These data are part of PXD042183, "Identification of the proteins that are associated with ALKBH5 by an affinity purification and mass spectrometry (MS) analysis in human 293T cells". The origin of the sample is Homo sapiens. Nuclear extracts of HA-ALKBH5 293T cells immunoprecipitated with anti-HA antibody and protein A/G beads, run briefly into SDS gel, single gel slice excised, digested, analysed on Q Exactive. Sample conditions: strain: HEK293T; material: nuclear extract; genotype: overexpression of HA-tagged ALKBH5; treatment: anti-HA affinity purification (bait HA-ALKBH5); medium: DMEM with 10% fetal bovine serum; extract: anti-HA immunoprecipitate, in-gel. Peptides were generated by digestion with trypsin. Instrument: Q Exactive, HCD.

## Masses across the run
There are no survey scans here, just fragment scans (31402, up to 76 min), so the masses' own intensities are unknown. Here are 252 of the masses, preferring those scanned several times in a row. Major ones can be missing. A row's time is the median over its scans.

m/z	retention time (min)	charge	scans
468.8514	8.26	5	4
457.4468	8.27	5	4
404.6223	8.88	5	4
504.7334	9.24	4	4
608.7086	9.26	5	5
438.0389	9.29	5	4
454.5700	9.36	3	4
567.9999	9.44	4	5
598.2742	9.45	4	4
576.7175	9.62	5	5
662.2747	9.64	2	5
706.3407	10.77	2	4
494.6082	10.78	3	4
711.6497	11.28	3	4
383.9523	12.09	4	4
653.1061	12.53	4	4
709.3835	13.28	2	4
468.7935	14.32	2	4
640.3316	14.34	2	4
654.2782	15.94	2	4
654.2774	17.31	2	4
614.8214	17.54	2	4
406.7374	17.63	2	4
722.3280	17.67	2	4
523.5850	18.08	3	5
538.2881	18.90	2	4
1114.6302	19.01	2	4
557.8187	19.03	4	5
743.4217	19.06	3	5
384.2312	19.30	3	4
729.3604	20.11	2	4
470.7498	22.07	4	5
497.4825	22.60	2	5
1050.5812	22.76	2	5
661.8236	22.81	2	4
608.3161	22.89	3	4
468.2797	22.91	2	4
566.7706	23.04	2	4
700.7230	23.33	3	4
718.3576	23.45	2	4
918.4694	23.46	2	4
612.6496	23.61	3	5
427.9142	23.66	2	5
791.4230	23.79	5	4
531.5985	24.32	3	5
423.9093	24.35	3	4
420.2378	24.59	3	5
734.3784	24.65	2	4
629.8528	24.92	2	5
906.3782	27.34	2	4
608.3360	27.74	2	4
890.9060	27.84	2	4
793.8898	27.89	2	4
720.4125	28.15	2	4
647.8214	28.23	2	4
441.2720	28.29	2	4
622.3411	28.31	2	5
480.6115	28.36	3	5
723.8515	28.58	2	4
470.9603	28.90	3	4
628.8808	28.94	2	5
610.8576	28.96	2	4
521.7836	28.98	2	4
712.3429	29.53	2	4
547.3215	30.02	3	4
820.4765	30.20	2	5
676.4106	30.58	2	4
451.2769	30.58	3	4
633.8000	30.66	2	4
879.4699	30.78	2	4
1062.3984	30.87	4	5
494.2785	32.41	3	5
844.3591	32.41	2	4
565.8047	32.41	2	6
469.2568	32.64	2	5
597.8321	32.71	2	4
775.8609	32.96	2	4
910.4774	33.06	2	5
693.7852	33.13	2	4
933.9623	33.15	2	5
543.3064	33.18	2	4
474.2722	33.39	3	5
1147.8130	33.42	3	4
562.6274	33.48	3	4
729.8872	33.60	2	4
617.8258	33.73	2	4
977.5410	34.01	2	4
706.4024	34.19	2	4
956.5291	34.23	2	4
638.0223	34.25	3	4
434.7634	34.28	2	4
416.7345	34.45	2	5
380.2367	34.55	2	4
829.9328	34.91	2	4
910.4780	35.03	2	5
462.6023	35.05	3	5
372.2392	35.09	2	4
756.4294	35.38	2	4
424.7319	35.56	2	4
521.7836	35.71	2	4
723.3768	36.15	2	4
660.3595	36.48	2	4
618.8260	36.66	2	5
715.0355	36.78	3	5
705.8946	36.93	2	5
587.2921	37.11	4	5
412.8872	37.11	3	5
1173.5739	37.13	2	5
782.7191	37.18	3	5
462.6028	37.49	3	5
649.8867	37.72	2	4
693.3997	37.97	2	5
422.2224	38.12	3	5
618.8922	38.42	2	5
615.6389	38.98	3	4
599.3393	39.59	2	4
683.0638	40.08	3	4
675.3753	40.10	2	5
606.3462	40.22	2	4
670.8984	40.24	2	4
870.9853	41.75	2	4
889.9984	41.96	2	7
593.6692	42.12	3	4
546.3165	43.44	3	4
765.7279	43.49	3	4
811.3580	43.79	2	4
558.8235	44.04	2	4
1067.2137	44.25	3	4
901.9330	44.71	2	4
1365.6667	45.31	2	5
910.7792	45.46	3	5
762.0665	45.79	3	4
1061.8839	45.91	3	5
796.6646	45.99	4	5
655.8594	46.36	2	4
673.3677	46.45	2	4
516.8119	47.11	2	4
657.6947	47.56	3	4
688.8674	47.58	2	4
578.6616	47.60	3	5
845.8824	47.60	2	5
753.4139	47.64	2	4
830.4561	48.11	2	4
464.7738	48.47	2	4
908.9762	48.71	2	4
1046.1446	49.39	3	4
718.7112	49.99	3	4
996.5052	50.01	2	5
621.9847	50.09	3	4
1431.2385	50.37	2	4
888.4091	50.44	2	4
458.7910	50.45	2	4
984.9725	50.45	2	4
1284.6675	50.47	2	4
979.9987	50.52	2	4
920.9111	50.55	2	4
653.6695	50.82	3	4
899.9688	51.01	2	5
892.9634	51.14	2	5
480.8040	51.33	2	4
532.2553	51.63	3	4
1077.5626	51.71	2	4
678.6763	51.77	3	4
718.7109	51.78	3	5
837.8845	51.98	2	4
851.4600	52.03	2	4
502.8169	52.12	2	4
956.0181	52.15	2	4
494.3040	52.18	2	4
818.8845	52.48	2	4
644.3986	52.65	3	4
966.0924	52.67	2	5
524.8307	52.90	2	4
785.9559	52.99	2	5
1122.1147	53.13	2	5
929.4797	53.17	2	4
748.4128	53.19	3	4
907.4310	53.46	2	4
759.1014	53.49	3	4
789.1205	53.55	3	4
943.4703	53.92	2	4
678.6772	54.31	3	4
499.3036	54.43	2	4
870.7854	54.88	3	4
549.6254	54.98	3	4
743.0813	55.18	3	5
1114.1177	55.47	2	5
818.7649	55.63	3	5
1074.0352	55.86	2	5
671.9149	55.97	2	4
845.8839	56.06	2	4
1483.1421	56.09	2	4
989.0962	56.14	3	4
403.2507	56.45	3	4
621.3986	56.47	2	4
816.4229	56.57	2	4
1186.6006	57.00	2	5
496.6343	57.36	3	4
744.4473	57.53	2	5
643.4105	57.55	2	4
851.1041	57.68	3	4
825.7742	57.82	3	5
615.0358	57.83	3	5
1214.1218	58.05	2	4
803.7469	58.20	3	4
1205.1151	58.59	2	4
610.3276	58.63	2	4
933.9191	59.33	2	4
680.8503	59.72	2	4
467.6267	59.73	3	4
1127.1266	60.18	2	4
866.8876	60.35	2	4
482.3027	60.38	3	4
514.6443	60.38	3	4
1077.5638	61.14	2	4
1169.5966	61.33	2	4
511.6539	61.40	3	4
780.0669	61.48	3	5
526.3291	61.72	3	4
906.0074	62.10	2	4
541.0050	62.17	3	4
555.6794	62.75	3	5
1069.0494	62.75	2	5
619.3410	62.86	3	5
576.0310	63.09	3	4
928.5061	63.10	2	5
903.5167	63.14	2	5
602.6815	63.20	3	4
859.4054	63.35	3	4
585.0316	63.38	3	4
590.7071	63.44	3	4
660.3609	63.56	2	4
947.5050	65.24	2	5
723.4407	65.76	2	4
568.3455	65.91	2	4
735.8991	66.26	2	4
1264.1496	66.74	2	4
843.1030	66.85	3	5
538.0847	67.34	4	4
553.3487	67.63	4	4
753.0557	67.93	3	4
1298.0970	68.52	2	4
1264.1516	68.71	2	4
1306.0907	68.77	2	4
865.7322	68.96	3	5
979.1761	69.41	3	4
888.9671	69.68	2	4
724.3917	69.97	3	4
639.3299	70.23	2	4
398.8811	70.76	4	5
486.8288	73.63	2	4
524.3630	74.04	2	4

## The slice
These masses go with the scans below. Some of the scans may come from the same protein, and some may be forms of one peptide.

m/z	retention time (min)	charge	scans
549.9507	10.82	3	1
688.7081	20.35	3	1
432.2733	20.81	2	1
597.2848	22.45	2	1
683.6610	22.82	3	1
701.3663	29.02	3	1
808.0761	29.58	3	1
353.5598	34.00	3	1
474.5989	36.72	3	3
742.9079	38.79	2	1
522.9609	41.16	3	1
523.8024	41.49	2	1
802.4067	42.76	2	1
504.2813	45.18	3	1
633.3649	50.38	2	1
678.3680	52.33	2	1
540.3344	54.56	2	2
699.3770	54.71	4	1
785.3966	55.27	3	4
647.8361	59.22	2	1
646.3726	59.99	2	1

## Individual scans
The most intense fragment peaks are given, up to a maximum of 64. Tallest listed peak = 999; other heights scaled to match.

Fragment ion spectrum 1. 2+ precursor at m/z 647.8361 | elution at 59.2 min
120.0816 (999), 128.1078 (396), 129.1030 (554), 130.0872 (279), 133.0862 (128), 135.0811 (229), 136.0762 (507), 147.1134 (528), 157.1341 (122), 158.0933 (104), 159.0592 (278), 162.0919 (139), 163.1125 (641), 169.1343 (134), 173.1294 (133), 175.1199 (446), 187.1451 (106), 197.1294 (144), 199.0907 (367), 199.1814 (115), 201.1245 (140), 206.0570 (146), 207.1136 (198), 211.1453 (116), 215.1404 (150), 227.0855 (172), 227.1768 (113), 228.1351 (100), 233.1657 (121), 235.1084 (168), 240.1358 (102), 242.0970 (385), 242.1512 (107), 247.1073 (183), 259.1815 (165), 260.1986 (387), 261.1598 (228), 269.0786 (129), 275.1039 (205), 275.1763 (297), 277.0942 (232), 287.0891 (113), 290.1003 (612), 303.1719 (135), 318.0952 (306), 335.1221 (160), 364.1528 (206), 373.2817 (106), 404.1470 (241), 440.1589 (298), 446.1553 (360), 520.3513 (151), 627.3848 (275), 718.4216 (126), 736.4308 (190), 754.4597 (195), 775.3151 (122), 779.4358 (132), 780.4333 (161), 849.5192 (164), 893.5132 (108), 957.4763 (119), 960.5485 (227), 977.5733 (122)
Fragment ions:
120.0816 → imm. F
129.1030 → y1-H2O
130.0872 → y1-NH3
147.1134 → y1
159.0592 → a1
260.1986 → y2
290.1003 → a2
318.0952 → b2
364.1528 → internal-TDF
373.2817 → y3
446.1553 → b3
520.3513 → y4
718.4216 → y6-H2O
736.4308 → y6
775.3151 → b6
849.5192 → y7
960.5485 → y8-NH3
977.5733 → y8
Top hit: [Delta:H(2)C(2)]-C[Carbamidomethyl]MQLTDFILK - highly likely, 90%
Protein: Large ribosomal subunit protein eL14 (RPL14, P50914)

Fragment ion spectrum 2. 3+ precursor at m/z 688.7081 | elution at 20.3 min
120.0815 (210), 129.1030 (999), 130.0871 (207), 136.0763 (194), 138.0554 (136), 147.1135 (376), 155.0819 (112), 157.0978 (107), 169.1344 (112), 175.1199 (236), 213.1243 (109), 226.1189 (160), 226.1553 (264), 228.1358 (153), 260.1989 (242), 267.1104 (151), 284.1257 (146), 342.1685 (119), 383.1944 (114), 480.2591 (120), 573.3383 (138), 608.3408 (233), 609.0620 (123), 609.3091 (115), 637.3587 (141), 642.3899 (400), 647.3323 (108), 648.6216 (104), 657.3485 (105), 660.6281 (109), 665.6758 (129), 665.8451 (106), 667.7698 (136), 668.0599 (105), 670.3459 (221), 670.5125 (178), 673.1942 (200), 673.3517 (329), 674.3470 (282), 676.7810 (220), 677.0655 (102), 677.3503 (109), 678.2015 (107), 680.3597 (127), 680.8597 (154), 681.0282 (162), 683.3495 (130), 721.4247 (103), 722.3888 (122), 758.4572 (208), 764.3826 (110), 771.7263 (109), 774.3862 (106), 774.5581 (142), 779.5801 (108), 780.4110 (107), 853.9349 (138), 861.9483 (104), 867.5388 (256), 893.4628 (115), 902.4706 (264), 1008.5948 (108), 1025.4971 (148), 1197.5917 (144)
Fragment ions:
129.1030 → y1-H2O
130.0871 → y1-NH3
147.1135 → y1
226.1189 → b2-H2O
260.1989 → y2
284.1257 → internal-PDA
383.1944 → internal-PDAV
480.2591 → b4
608.3408 → internal-PKPDAV
609.3091 → b5
642.3899 → y6
722.3888 → b6
867.5388 → y8
902.4706 → y17-NH3++
1025.4971 → b9
1197.5917 → b11
Top hit: KDVHEITSDTAPKPDAVLK - highly likely, 90%
Protein: AT-rich interactive domain-containing protein 4B (ARID4B, Q4LE39)

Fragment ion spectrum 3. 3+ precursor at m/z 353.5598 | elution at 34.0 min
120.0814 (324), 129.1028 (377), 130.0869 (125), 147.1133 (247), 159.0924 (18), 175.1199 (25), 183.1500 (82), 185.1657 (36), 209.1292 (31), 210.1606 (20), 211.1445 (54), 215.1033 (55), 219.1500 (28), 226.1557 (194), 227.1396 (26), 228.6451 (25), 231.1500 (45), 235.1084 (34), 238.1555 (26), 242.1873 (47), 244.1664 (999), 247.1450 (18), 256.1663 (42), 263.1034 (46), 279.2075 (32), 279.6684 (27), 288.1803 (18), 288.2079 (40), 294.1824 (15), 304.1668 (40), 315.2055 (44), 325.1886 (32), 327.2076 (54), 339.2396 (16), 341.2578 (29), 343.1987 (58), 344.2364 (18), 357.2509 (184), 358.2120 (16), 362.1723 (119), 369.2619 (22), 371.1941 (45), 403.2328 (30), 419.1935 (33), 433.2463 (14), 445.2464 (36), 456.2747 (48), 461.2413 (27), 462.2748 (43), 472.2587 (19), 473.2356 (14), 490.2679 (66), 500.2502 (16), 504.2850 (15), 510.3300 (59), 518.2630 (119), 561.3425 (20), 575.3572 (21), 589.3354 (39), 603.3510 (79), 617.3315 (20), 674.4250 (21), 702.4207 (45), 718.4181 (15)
Fragment ions:
120.0814 → imm. F
129.1028 → y1-H2O
130.0869 → y1-NH3
147.1133 → y1
183.1500 → internal-IP-CO
211.1445 → internal-IP
215.1033 → internal-VD
219.1500 → internal-FV-CO
226.1557 → y2-H2O
227.1396 → y2-NH3
228.6451 → b4++
235.1084 → internal-DF-CO
242.1873 → b2
244.1664 → y2
247.1450 → internal-FV
263.1034 → internal-DF
339.2396 → y3-H2O
341.2578 → b3
343.1987 → b6-NH3++
357.2509 → y3
362.1723 → internal-VDF
461.2413 → internal-VDFV
490.2679 → internal-KVDF
575.3572 → a5
603.3510 → b5
674.4250 → a6
702.4207 → b6
718.4181 → y6
Top hit: IKVDFVIPK - almost certain, 99%
Protein: Cold shock domain-containing protein E1 (CSDE1, O75534)

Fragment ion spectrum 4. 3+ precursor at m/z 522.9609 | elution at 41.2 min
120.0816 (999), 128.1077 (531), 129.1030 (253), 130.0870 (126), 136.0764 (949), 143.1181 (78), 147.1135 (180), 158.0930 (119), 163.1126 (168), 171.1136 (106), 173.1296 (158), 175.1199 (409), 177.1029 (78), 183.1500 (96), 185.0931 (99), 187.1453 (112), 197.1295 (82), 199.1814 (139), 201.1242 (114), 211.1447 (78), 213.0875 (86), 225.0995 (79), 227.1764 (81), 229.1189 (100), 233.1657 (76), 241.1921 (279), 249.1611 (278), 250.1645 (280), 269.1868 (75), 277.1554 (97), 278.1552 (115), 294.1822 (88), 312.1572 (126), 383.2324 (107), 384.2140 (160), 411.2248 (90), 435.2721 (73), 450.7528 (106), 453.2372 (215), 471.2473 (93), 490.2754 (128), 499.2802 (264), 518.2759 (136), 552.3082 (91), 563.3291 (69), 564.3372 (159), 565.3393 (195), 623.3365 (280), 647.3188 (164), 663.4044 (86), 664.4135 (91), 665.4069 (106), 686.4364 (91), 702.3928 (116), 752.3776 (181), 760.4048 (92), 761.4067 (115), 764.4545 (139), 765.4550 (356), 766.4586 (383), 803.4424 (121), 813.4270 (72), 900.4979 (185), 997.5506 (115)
Fragment ions:
120.0816 → imm. F
128.1077 → a1
129.1030 → y1-H2O
130.0870 → y1-NH3
147.1135 → y1
241.1921 → a2
269.1868 → b2
277.1554 → y2-NH3
294.1822 → y2
383.2324 → internal-PTAI
384.2140 → b3
450.7528 → y8++
453.2372 → b4-H2O
471.2473 → b4
490.2754 → y9-H2O++
499.2802 → y9++
518.2759 → y4
552.3082 → b5-H2O
702.3928 → y6
803.4424 → y7
900.4979 → y8
997.5506 → y9
Top hit: [Acetyl]-LLDSVPPTAISHFK - highly likely, 85%
Protein: Nucleolar RNA helicase 2 (DDX21, Q9NR30)

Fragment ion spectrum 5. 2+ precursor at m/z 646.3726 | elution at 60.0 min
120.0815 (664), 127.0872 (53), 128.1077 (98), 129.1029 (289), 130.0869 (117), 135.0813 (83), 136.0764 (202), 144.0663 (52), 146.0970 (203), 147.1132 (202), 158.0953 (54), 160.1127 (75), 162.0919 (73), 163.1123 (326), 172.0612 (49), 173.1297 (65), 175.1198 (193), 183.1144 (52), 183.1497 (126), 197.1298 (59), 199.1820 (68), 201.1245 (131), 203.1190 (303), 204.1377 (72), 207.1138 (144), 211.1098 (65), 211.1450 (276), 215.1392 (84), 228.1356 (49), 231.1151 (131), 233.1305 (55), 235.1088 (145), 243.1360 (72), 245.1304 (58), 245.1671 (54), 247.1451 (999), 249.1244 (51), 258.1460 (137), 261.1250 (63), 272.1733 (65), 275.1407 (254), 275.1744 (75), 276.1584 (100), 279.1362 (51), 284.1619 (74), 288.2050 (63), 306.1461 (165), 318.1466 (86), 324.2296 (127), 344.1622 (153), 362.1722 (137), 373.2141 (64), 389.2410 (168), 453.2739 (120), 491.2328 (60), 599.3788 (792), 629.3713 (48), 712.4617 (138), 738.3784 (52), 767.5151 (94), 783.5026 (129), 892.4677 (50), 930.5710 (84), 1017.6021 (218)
Fragment ions:
120.0815 → imm. F
129.1029 → y1-H2O
130.0869 → y1-NH3
147.1132 → y1
183.1497 → internal-IP-CO
207.1138 → internal-FS-CO
211.1450 → internal-IP
215.1392 → internal-IE-CO
235.1088 → internal-FS
243.1360 → internal-IE
247.1451 → a2
258.1460 → y2-H2O
275.1407 → b2
276.1584 → y2
306.1461 → internal-SFA
324.2296 → internal-IPL
344.1622 → b3-H2O
362.1722 → b3
389.2410 → y3
453.2739 → internal-PLIE
491.2328 → b4-H2O
599.3788 → y5
712.4617 → y6
783.5026 → y7
930.5710 → y8
1017.6021 → y9
Top hit: [Delta:H(2)C(2)]-TFSFAIPLIEK - highly likely, 85%
Protein: Nucleolar RNA helicase 2 (DDX21, Q9NR30)

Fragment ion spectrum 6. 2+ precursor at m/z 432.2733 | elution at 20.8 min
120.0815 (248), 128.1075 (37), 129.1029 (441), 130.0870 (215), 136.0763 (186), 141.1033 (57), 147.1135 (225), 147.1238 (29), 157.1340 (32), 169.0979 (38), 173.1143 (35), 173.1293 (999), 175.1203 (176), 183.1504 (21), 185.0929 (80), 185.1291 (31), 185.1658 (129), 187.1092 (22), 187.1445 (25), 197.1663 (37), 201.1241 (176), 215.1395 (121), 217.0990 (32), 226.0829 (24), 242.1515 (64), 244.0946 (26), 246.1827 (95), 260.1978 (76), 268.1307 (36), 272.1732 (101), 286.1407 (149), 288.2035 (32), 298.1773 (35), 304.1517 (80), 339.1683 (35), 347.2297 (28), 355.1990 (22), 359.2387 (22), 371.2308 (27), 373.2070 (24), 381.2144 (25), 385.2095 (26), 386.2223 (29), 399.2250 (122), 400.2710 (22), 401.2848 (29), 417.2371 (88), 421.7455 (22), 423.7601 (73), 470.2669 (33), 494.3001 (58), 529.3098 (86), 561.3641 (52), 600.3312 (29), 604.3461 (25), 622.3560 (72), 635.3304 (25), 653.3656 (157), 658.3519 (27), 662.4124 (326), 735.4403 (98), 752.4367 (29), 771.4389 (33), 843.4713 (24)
Fragment ions:
120.0815 → imm. F
129.1029 → y1-H2O
130.0870 → y1-NH3
147.1135 → y1
260.1978 → y2
347.2297 → y3
423.7601 → precursor-NH3++
494.3001 → y4
604.3461 → b5
622.3560 → y5
735.4403 → y6
Top hit: KLQFSLK - almost certain, 99%
Protein: Transcription factor BTF3 (BTF3, P20290)

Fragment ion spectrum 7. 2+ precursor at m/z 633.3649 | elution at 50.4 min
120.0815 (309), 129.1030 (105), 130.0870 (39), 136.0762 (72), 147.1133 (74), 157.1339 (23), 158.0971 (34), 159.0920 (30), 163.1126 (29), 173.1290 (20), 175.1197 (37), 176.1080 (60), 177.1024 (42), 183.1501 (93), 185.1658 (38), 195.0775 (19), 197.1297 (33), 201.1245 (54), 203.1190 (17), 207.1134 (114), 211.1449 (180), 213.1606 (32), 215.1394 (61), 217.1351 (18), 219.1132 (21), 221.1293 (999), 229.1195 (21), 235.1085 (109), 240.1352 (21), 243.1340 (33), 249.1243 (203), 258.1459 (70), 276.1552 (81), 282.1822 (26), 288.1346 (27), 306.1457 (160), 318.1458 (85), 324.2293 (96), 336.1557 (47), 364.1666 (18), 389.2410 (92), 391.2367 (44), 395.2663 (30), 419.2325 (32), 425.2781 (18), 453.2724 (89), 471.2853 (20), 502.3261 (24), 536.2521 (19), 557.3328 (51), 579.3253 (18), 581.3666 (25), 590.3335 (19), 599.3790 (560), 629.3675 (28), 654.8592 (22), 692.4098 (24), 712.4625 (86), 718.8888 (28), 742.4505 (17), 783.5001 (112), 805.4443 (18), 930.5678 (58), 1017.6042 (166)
Against scan 5, this peptide measures about 26.02 Da lighter. Shared peaks include that scan's y1, y2, y3, y5, y6, y7, y8 and y9. Moved by the same mass: that scan's b2 to 249.1243, b3 to 336.1557.
Fragment ions:
120.0815 → imm. F
129.1030 → y1-H2O
130.0870 → y1-NH3
147.1133 → y1
183.1501 → internal-IP-CO
207.1134 → internal-FS-CO
211.1449 → internal-IP
215.1394 → internal-IE-CO
219.1132 → internal-FA
221.1293 → a2
235.1085 → internal-FS
243.1340 → internal-IE
249.1243 → b2
258.1459 → y2-H2O
276.1552 → y2
282.1822 → internal-AIP
288.1346 → internal-SFA-H2O
306.1457 → internal-SFA
318.1458 → b3-H2O
324.2293 → internal-IPL
336.1557 → b3
389.2410 → y3
395.2663 → internal-AIPL
419.2325 → internal-SFAI
453.2724 → internal-PLIE
502.3261 → y4
536.2521 → b5-H2O
581.3666 → y5-H2O
599.3790 → y5
712.4625 → y6
783.5001 → y7
930.5678 → y8
1017.6042 → y9
Top hit: TFSFAIPLIEK - almost certain, 99%
Protein: Nucleolar RNA helicase 2 (DDX21, Q9NR30)

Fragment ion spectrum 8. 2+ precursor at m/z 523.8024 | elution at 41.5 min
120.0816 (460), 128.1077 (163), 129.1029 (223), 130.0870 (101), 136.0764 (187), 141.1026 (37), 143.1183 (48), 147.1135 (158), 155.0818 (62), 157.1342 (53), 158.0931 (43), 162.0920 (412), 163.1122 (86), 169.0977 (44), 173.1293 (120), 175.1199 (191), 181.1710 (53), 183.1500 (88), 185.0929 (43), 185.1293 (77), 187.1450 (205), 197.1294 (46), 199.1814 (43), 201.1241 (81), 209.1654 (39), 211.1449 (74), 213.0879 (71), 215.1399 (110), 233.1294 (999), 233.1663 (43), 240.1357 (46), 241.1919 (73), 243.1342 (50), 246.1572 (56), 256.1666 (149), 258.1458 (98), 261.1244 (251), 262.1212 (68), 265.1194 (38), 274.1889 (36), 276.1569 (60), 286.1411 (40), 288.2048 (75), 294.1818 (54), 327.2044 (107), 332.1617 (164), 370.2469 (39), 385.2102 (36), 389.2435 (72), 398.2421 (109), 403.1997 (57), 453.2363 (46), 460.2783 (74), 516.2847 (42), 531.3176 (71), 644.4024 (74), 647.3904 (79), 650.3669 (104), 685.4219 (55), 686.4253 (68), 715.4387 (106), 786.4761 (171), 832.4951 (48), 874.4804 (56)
Fragment ions:
129.1029 → y1-H2O
130.0870 → y1-NH3
136.0764 → imm. Y
147.1135 → y1
233.1294 → a2
256.1666 → internal-AAL
258.1458 → y2-H2O
261.1244 → b2
276.1569 → y2
327.2044 → internal-AALA
332.1617 → b3
385.2102 → internal-AALE
389.2435 → y3
403.1997 → b4
460.2783 → y4
516.2847 → b5
531.3176 → y5
644.4024 → y6
715.4387 → y7
786.4761 → y8
Top hit: [Delta:H(2)C(2)]-AYAALAALEK - highly likely, 85%
Protein: Interleukin enhancer-binding factor 3 (ILF3, Q12906)

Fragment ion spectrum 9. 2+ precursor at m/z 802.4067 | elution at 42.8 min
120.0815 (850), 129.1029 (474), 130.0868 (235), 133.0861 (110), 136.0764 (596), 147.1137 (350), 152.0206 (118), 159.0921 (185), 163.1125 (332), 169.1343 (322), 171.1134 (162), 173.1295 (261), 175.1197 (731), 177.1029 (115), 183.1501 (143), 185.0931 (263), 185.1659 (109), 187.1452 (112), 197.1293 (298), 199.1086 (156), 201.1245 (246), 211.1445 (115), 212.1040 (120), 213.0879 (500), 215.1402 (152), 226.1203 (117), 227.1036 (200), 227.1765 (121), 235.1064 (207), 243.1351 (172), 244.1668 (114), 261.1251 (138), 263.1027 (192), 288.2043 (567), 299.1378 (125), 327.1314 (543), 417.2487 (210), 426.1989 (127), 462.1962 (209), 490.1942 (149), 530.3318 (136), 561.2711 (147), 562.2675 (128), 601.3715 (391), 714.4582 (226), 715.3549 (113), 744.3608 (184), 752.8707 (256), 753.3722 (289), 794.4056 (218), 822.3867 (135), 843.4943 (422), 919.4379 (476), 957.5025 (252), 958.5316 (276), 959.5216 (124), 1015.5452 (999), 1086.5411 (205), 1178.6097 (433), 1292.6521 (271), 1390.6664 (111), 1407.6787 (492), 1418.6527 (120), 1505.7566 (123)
Fragment ions:
136.0764 → imm. Y
169.1343 → a2
175.1197 → y1
185.0931 → internal-PD-CO
197.1293 → b2
213.0879 → internal-PD
215.1402 → internal-EI-CO
243.1351 → internal-EI
288.2043 → y2
327.1314 → internal-PDN
417.2487 → y3
426.1989 → b4
490.1942 → internal-PDNY
530.3318 → y4
601.3715 → y5
714.4582 → y6
744.3608 → y13-NH3++
752.8707 → y13++
753.3722 → y13++ isotope
843.4943 → y7
958.5316 → y8
1015.5452 → y9
1178.6097 → y10
1292.6521 → y11
1390.6664 → y12-NH3
1407.6787 → y12
Top hit: VPDNYGDEIAIELR - almost certain, 99%
Protein: Regulator of nonsense transcripts 1 (UPF1, Q92900)

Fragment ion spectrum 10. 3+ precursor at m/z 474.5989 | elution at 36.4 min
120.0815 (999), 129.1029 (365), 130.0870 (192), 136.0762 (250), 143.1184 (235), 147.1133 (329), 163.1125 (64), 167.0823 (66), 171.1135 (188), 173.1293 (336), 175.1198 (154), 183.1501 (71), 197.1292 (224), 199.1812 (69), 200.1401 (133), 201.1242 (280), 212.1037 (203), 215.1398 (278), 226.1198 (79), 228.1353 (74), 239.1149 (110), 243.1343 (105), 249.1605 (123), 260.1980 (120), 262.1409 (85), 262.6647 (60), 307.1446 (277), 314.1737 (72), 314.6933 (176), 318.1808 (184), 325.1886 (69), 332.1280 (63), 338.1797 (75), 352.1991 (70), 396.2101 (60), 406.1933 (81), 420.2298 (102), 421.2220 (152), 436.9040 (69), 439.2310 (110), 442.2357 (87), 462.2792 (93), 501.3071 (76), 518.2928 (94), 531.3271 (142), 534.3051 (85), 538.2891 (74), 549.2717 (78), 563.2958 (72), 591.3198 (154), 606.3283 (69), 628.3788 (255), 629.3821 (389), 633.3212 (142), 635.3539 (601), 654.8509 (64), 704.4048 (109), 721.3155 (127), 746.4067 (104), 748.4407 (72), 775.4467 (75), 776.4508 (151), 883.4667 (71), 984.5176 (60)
Fragment ions:
129.1029 → y1-H2O
130.0870 → y1-NH3
136.0762 → imm. Y
147.1133 → y1
406.1933 → y4
518.2928 → b4
746.4067 → y7
Top hit: QYLLTGQVLSDGK - about even, 60%
Protein: Metalloproteinase inhibitor 4 (TIMP4, Q99727), if the peptide is right
Another precursor seems to contribute: SLHTLFGDELC[Carbamidomethyl]K (3+), giving b2 201.1242, y2 307.1446, b3 338.1797, y3 420.2298, b4 439.2310, y4 549.2717, y6 721.3155

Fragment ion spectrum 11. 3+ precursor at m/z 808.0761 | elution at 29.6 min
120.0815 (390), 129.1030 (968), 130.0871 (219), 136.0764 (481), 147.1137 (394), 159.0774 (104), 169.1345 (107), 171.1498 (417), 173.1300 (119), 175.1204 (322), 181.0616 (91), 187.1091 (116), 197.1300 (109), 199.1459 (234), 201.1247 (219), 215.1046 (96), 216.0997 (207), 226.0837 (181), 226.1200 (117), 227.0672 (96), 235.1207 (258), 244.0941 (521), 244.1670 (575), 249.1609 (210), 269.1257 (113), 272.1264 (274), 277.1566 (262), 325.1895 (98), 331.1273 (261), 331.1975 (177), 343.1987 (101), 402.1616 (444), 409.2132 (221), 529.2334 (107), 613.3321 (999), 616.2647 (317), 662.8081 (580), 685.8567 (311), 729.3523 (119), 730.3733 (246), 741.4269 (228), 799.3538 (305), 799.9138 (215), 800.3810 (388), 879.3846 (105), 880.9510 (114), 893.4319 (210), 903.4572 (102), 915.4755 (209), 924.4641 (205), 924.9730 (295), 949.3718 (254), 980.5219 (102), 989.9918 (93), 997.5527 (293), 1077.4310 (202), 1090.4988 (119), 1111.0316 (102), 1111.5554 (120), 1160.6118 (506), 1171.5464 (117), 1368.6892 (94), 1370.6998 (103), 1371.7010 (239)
Fragment ions: none made
Top hit: unknown

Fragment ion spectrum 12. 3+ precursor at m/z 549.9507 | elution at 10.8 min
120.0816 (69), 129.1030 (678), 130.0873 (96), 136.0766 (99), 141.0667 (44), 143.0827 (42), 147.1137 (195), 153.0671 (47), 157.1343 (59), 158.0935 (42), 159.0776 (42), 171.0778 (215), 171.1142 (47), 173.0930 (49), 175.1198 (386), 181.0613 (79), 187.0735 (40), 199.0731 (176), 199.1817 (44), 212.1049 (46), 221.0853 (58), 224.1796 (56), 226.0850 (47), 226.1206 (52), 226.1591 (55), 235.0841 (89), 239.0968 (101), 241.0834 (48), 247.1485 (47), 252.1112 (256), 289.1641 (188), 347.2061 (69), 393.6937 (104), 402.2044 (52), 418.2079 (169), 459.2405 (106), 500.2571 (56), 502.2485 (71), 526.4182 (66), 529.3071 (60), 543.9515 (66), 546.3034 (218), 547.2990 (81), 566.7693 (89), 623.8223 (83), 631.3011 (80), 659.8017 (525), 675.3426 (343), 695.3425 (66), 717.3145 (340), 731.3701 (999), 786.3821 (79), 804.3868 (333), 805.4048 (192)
Fragment ions:
158.0935 → y1-NH3
175.1198 → y1
289.1641 → y2
393.6937 → y6-H2O++
418.2079 → y3
459.2405 → y7++
529.3071 → b5
543.9515 → precursor-H2O+++
546.3034 → y4
675.3426 → y5
731.3701 → b7
786.3821 → y6-H2O
804.3868 → y6
Top hit: RLASTSDIEEKENR - almost certain, 99%
Protein: Protein phosphatase 1 regulatory subunit 12A (PPP1R12A, O14974)

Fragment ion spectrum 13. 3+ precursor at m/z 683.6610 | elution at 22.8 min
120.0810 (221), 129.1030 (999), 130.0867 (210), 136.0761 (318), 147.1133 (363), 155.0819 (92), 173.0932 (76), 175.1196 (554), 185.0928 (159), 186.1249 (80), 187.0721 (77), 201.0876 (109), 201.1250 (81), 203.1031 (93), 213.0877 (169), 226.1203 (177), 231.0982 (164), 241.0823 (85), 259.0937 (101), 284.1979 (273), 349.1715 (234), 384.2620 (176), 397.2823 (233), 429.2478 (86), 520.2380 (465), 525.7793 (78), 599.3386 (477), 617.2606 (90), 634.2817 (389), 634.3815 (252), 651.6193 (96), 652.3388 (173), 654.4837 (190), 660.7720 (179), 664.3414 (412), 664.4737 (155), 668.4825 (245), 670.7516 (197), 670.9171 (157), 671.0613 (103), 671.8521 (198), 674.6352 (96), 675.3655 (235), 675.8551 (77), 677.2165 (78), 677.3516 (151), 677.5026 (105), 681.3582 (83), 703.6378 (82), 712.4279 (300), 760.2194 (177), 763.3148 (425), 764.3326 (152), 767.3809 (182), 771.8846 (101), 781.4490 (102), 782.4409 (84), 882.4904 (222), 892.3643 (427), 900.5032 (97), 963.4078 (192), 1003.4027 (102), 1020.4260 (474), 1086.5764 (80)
Fragment ions:
129.1030 → y1-H2O
130.0867 → y1-NH3
147.1133 → y1
349.1715 → y3
520.2380 → y5
599.3386 → b5
617.2606 → y6-NH3
634.2817 → y6
660.7720 → y13-NH3++
712.4279 → b6
763.3148 → y7
781.4490 → b7-H2O
782.4409 → b7-NH3
882.4904 → b8-H2O
892.3643 → y8
900.5032 → b8
963.4078 → y9
1003.4027 → y10-NH3
1020.4260 → y10
1086.5764 → b10
Top hit: KLEEVLSTEGAEENGNSDK - almost certain, 99%
Protein: Protein phosphatase 1G (PPM1G, O15355)

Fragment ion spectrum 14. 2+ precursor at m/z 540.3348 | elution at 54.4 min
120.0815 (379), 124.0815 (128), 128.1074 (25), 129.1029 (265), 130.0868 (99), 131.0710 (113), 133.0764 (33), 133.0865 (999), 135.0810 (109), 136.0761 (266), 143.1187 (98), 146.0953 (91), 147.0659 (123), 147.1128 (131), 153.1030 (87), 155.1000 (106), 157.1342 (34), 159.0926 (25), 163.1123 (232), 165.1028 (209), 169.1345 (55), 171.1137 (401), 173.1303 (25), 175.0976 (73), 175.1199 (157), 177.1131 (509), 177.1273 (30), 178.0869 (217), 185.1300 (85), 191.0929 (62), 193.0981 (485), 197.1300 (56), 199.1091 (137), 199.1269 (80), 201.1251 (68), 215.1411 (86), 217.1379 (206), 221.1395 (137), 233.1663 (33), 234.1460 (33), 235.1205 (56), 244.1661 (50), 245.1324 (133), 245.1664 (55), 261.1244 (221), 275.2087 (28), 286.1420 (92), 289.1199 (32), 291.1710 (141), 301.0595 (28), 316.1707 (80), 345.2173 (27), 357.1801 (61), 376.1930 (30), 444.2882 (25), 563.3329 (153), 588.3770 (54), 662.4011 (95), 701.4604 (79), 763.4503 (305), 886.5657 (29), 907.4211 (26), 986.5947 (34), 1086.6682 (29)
Fragment ions:
129.1029 → y1-H2O
130.0868 → y1-NH3
147.1128 → y1
563.3329 → b5
588.3770 → y5
701.4604 → y6
Top hit: QLHIAEKLK - more likely than not, 70%
Protein: Centromere protein F (CENPF, P49454), if the peptide is right

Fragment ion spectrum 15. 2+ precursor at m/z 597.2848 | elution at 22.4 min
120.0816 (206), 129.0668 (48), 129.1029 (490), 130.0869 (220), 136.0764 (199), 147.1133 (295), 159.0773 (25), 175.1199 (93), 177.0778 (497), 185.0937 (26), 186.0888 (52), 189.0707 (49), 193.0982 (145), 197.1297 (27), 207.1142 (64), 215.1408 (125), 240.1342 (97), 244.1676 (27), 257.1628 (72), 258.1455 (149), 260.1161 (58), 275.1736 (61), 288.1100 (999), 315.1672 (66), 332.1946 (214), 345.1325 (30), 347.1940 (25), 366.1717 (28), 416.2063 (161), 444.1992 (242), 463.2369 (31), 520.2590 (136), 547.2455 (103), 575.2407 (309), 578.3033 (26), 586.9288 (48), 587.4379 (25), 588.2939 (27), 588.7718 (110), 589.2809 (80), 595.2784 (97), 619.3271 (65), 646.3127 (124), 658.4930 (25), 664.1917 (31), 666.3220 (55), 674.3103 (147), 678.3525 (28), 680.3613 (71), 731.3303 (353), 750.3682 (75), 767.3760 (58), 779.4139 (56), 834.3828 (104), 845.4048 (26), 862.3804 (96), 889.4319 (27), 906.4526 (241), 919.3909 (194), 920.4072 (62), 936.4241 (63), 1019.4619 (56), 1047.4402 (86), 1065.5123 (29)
Fragment ions:
120.0816 → imm. F
129.1029 → y1-H2O
130.0869 → y1-NH3
147.1133 → y1
257.1628 → y2-H2O
258.1455 → y2-NH3
275.1736 → y2
315.1672 → y3-NH3
332.1946 → y3
366.1717 → b5++
463.2369 → y4
547.2455 → a4
575.2407 → b4
588.7718 → precursor-NH3++
619.3271 → y5
731.3303 → b5
834.3828 → a6
862.3804 → b6
919.3909 → b7
1019.4619 → a8
1047.4402 → b8
1065.5123 → y8-NH3
Top hit: [Gln->pyro-Glu]-QFC[Carbamidomethyl]RRMGQK - highly likely, 90%
Protein: DNA-3-methyladenine glycosylase (MPG, P29372)

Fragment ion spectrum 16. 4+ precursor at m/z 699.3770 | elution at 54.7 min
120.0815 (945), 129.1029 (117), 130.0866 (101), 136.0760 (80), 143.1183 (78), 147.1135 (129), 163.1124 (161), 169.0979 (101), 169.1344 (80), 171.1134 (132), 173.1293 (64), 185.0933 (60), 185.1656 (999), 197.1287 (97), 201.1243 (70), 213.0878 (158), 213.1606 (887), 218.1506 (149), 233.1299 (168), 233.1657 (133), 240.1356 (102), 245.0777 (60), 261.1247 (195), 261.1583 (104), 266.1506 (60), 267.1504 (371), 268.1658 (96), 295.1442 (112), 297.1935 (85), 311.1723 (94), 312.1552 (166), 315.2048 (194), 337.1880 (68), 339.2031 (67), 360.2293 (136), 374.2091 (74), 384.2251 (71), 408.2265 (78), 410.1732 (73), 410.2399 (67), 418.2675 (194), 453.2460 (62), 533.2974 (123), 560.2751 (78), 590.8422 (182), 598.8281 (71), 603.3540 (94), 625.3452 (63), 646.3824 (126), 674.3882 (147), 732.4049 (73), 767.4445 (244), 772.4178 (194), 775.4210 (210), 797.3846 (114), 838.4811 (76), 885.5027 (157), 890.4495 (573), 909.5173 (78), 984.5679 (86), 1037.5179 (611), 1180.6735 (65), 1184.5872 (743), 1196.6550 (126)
Fragment ions:
120.0815 → imm. F
129.1029 → y1-H2O
130.0866 → y1-NH3
147.1135 → y1
201.1243 → y2-NH3
218.1506 → y2
233.1299 → a2
240.1356 → internal-AAP
261.1247 → b2
268.1658 → internal-APV
297.1935 → y3-H2O
311.1723 → internal-AAAP
315.2048 → y3
339.2031 → internal-AAPV
374.2091 → b3
384.2251 → y9++
410.2399 → internal-PVAAA
453.2460 → internal-PAAAAA
560.2751 → b5
767.4445 → y9
797.3846 → b8-H2O
838.4811 → y10
909.5173 → y11
Top hit: [Acetyl]-AFLADPSAFVAAAPVAAATTAAPAAAAAPAK - less likely, 35%
Protein: Large ribosomal subunit protein uL10 (RPLP0, P05388), if the peptide is right

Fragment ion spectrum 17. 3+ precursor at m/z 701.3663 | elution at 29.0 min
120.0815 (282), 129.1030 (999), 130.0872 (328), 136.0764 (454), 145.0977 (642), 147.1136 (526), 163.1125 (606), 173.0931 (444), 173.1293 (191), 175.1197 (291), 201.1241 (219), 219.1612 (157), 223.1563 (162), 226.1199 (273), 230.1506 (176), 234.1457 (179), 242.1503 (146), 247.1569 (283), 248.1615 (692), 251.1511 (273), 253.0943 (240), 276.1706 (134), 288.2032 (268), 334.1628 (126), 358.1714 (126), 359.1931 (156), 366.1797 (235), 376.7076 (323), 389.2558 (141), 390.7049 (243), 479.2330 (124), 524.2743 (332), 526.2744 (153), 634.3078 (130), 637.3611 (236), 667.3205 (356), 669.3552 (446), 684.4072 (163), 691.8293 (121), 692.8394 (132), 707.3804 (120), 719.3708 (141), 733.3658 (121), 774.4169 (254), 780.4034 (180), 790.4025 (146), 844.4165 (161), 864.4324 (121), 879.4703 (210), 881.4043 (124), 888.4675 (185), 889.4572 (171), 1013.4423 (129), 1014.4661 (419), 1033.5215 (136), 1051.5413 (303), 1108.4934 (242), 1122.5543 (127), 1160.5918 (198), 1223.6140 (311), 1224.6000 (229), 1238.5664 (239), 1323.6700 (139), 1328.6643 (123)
Fragment ions:
120.0815 → imm. F
129.1030 → y1-H2O
130.0872 → y1-NH3
136.0764 → imm. Y
145.0977 → a2
147.1136 → y1
173.0931 → b2
173.1293 → internal-VT-CO
201.1241 → internal-VT
223.1563 → internal-HL-CO
230.1506 → y2-H2O
248.1615 → y2
251.1511 → internal-HL
253.0943 → internal-DH
334.1628 → b6++
358.1714 → internal-NKD
359.1931 → y3-H2O
366.1797 → internal-DHL
390.7049 → b7++
524.2743 → y4
637.3611 → y5
667.3205 → b6
733.3658 → b13++
774.4169 → y6
780.4034 → b7
879.4703 → b8
888.4675 → y7
1033.5215 → y8-H2O
1051.5413 → precursor++
1122.5543 → y9
1223.6140 → y10
1328.6643 → b12
Top hit: TANKDHLVTAYNHLFETK - almost certain, 99%
Protein: Peptidyl-prolyl cis-trans isomerase FKBP3 (FKBP3, Q00688)

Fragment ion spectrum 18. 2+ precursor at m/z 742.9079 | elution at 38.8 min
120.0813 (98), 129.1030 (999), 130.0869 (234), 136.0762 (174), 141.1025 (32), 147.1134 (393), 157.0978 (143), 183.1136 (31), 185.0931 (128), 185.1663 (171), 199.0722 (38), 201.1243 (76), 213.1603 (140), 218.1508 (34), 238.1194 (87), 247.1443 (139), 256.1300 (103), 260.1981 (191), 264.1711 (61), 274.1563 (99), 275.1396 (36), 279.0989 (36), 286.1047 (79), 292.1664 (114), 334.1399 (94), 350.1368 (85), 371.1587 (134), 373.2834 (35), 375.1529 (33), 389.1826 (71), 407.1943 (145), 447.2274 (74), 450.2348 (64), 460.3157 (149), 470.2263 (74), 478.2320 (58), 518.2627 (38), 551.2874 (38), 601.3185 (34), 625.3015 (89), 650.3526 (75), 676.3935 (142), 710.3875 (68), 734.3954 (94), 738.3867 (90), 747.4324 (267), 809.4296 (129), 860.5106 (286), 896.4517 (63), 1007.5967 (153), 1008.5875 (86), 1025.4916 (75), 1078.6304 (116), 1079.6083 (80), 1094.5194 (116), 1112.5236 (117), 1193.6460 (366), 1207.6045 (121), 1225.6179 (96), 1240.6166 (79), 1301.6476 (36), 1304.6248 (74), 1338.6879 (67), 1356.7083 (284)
Fragment ions:
120.0813 → imm. F
129.1030 → y1-H2O
130.0869 → y1-NH3
136.0762 → imm. Y
147.1134 → y1
183.1136 → internal-SL-H2O
201.1243 → internal-SL
260.1981 → y2
264.1711 → a2
274.1563 → b2-H2O
275.1396 → b2-NH3
279.0989 → internal-YD
292.1664 → b2
334.1399 → internal-DAF
350.1368 → internal-YDA
373.2834 → y3
375.1529 → internal-ASES
389.1826 → b3-H2O
407.1943 → b3
447.2274 → internal-DAFL
450.2348 → a4
460.3157 → y4
478.2320 → b4
625.3015 → b5
676.3935 → y6
710.3875 → a6
734.3954 → precursor-NH3++
738.3867 → b6
747.4324 → y7
809.4296 → b7
860.5106 → y8
896.4517 → b8
1025.4916 → b9
1078.6304 → y10
1094.5194 → b10-H2O
1112.5236 → b10
1193.6460 → y11
1207.6045 → b11-H2O
1225.6179 → b11
1338.6879 → b12
1356.7083 → y12
Top hit: KYDAFLASESLIK - almost certain, 99%
Protein: Large ribosomal subunit protein uL1 (RPL10A, P62906)

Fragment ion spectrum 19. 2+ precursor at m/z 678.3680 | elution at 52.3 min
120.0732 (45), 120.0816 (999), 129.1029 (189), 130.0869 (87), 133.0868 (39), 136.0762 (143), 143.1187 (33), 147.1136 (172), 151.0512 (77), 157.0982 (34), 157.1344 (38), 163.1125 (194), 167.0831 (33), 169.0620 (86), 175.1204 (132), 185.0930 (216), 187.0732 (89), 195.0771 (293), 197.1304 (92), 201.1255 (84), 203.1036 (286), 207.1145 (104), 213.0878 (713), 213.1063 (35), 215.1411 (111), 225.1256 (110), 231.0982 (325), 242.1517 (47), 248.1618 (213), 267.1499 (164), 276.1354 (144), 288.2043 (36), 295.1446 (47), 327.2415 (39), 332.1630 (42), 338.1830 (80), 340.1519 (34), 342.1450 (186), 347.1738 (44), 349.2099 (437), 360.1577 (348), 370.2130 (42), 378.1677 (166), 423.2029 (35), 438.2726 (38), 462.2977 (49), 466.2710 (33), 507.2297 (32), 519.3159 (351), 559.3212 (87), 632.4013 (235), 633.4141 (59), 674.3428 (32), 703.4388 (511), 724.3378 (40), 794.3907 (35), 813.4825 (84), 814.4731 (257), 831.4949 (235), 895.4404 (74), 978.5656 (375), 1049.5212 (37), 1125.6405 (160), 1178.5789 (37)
Fragment ions:
120.0816 → imm. F
129.1029 → y1-H2O
130.0869 → y1-NH3
147.1136 → y1
197.1304 → internal-IT-H2O
203.1036 → a2
213.0878 → b2-H2O
215.1411 → internal-IT
231.0982 → b2
242.1517 → internal-ALG
248.1618 → y2
267.1499 → internal-FF-CO
276.1354 → internal-FQ
295.1446 → internal-FF
347.1738 → internal-FQA
349.2099 → y3
360.1577 → b3-H2O
370.2130 → internal-QALG
378.1677 → b3
423.2029 → internal-FFQ
462.2977 → y4
507.2297 → b4-H2O
519.3159 → y5
632.4013 → y6
703.4388 → y7
724.3378 → b6
813.4825 → y8-H2O
814.4731 → y8-NH3
831.4949 → y8
978.5656 → y9
1125.6405 → y10
Top hit: [Acetyl]-TSFFQALGITTK - highly likely, 85%
Protein: Large ribosomal subunit protein uL10 (RPLP0, P05388) (or a close relative)

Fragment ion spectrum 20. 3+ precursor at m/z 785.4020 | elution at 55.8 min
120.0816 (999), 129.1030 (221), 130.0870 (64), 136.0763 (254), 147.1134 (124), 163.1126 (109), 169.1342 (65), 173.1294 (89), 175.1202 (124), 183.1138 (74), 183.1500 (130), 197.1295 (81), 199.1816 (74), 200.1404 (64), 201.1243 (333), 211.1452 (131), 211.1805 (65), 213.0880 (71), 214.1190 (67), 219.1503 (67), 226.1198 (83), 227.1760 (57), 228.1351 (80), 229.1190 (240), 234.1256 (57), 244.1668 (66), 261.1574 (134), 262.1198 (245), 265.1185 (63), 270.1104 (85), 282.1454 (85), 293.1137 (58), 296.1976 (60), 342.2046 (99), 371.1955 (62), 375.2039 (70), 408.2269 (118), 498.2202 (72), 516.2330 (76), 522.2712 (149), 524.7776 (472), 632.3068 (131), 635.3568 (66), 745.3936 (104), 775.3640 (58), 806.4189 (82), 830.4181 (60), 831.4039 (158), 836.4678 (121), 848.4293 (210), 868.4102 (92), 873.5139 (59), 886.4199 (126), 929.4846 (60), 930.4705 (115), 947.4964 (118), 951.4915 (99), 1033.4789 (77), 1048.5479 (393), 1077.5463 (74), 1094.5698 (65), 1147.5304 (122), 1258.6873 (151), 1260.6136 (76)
Fragment ions: none made
Top hit: no reliable match

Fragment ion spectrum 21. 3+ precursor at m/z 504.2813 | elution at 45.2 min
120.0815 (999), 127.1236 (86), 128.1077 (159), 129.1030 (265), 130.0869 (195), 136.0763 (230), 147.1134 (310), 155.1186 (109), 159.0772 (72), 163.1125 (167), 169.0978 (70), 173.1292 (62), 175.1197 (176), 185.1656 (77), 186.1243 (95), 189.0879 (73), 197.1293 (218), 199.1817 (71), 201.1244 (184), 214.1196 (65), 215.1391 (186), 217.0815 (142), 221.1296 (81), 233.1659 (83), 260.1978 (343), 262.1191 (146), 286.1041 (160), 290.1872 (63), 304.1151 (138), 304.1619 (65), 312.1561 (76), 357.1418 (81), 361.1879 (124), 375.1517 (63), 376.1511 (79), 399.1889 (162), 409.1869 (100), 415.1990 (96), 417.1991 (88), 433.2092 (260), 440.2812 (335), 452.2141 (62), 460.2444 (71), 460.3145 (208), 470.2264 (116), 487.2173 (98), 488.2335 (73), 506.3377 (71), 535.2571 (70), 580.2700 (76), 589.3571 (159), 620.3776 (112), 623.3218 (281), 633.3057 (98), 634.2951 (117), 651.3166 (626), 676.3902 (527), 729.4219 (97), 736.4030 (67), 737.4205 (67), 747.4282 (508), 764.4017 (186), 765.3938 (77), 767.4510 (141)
Compared with scan 18, the neutral mass is about 26.02 Da heavier. Shared peaks include that scan's y1, y2, y4, y6 and y7. Shifted by that mass: that scan's b3 to 433.2092, b5 to 651.3166, b6 to 764.4017.
Fragment ions:
120.0815 → imm. F
127.1236 → a1
129.1030 → y1-H2O
130.0869 → y1-NH3
136.0763 → imm. Y
147.1134 → y1
155.1186 → b1
159.0772 → internal-AS
173.1292 → internal-SL-CO
189.0879 → internal-SE-CO
201.1244 → internal-SL
217.0815 → internal-SE
260.1978 → y2
286.1041 → internal-SES-H2O
290.1872 → a2
304.1151 → internal-SES
375.1517 → internal-ASES
415.1990 → b3-H2O
417.1991 → internal-SESL
433.2092 → b3
460.3145 → y4
487.2173 → b4-NH3
589.3571 → y5
623.3218 → a5
633.3057 → b5-H2O
634.2951 → b5-NH3
651.3166 → b5
676.3902 → y6
729.4219 → y7-H2O
736.4030 → a6
747.4282 → y7
764.4017 → b6
Top hit: [Delta:H(2)C(2)]-KYDAFLASESLIK - highly likely, 90%
Protein: Large ribosomal subunit protein uL1 (RPL10A, P62906)

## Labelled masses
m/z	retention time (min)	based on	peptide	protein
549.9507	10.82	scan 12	RLASTSDIEEKENR	PPP1R12A
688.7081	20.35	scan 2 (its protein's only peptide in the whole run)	KDVHEITSDTAPKPDAVLK	ARID4B (rests on one peptide)
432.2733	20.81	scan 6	KLQFSLK	BTF3
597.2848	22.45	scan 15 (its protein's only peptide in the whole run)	[Gln->pyro-Glu]-QFC[Carbamidomethyl]RRMGQK	MPG (rests on one peptide)
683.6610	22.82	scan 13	KLEEVLSTEGAEENGNSDK	PPM1G
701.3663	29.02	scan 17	TANKDHLVTAYNHLFETK	FKBP3
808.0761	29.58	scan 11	not assigned	-
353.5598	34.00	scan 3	IKVDFVIPK	CSDE1
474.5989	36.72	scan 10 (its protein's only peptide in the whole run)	QYLLTGQVLSDGK (uncertain)	TIMP4, if the peptide is right (rests on one peptide)
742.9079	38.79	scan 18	KYDAFLASESLIK	RPL10A
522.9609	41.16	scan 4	[Acetyl]-LLDSVPPTAISHFK	DDX21
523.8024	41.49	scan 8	[Delta:H(2)C(2)]-AYAALAALEK	ILF3
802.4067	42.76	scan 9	VPDNYGDEIAIELR	UPF1
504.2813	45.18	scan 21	[Delta:H(2)C(2)]-KYDAFLASESLIK	RPL10A
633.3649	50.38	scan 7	TFSFAIPLIEK	DDX21
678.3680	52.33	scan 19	[Acetyl]-TSFFQALGITTK	RPLP0 (or a close relative)
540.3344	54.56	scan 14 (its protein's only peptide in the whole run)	QLHIAEKLK (uncertain)	CENPF, if the peptide is right (rests on one peptide)
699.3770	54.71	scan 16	[Acetyl]-AFLADPSAFVAAAPVAAATTAAPAAAAAPAK (only a guess)	RPLP0, if the peptide is right
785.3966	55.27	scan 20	not assigned	-
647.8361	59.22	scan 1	[Delta:H(2)C(2)]-C[Carbamidomethyl]MQLTDFILK	RPL14
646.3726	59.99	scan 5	[Delta:H(2)C(2)]-TFSFAIPLIEK	DDX21

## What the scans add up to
- Scans 4, 5 and 7: 2 peptides of Nucleolar RNA helicase 2 (DDX21, Q9NR30). These scans cover residues 237-247 and 582-595 of its 783 residues.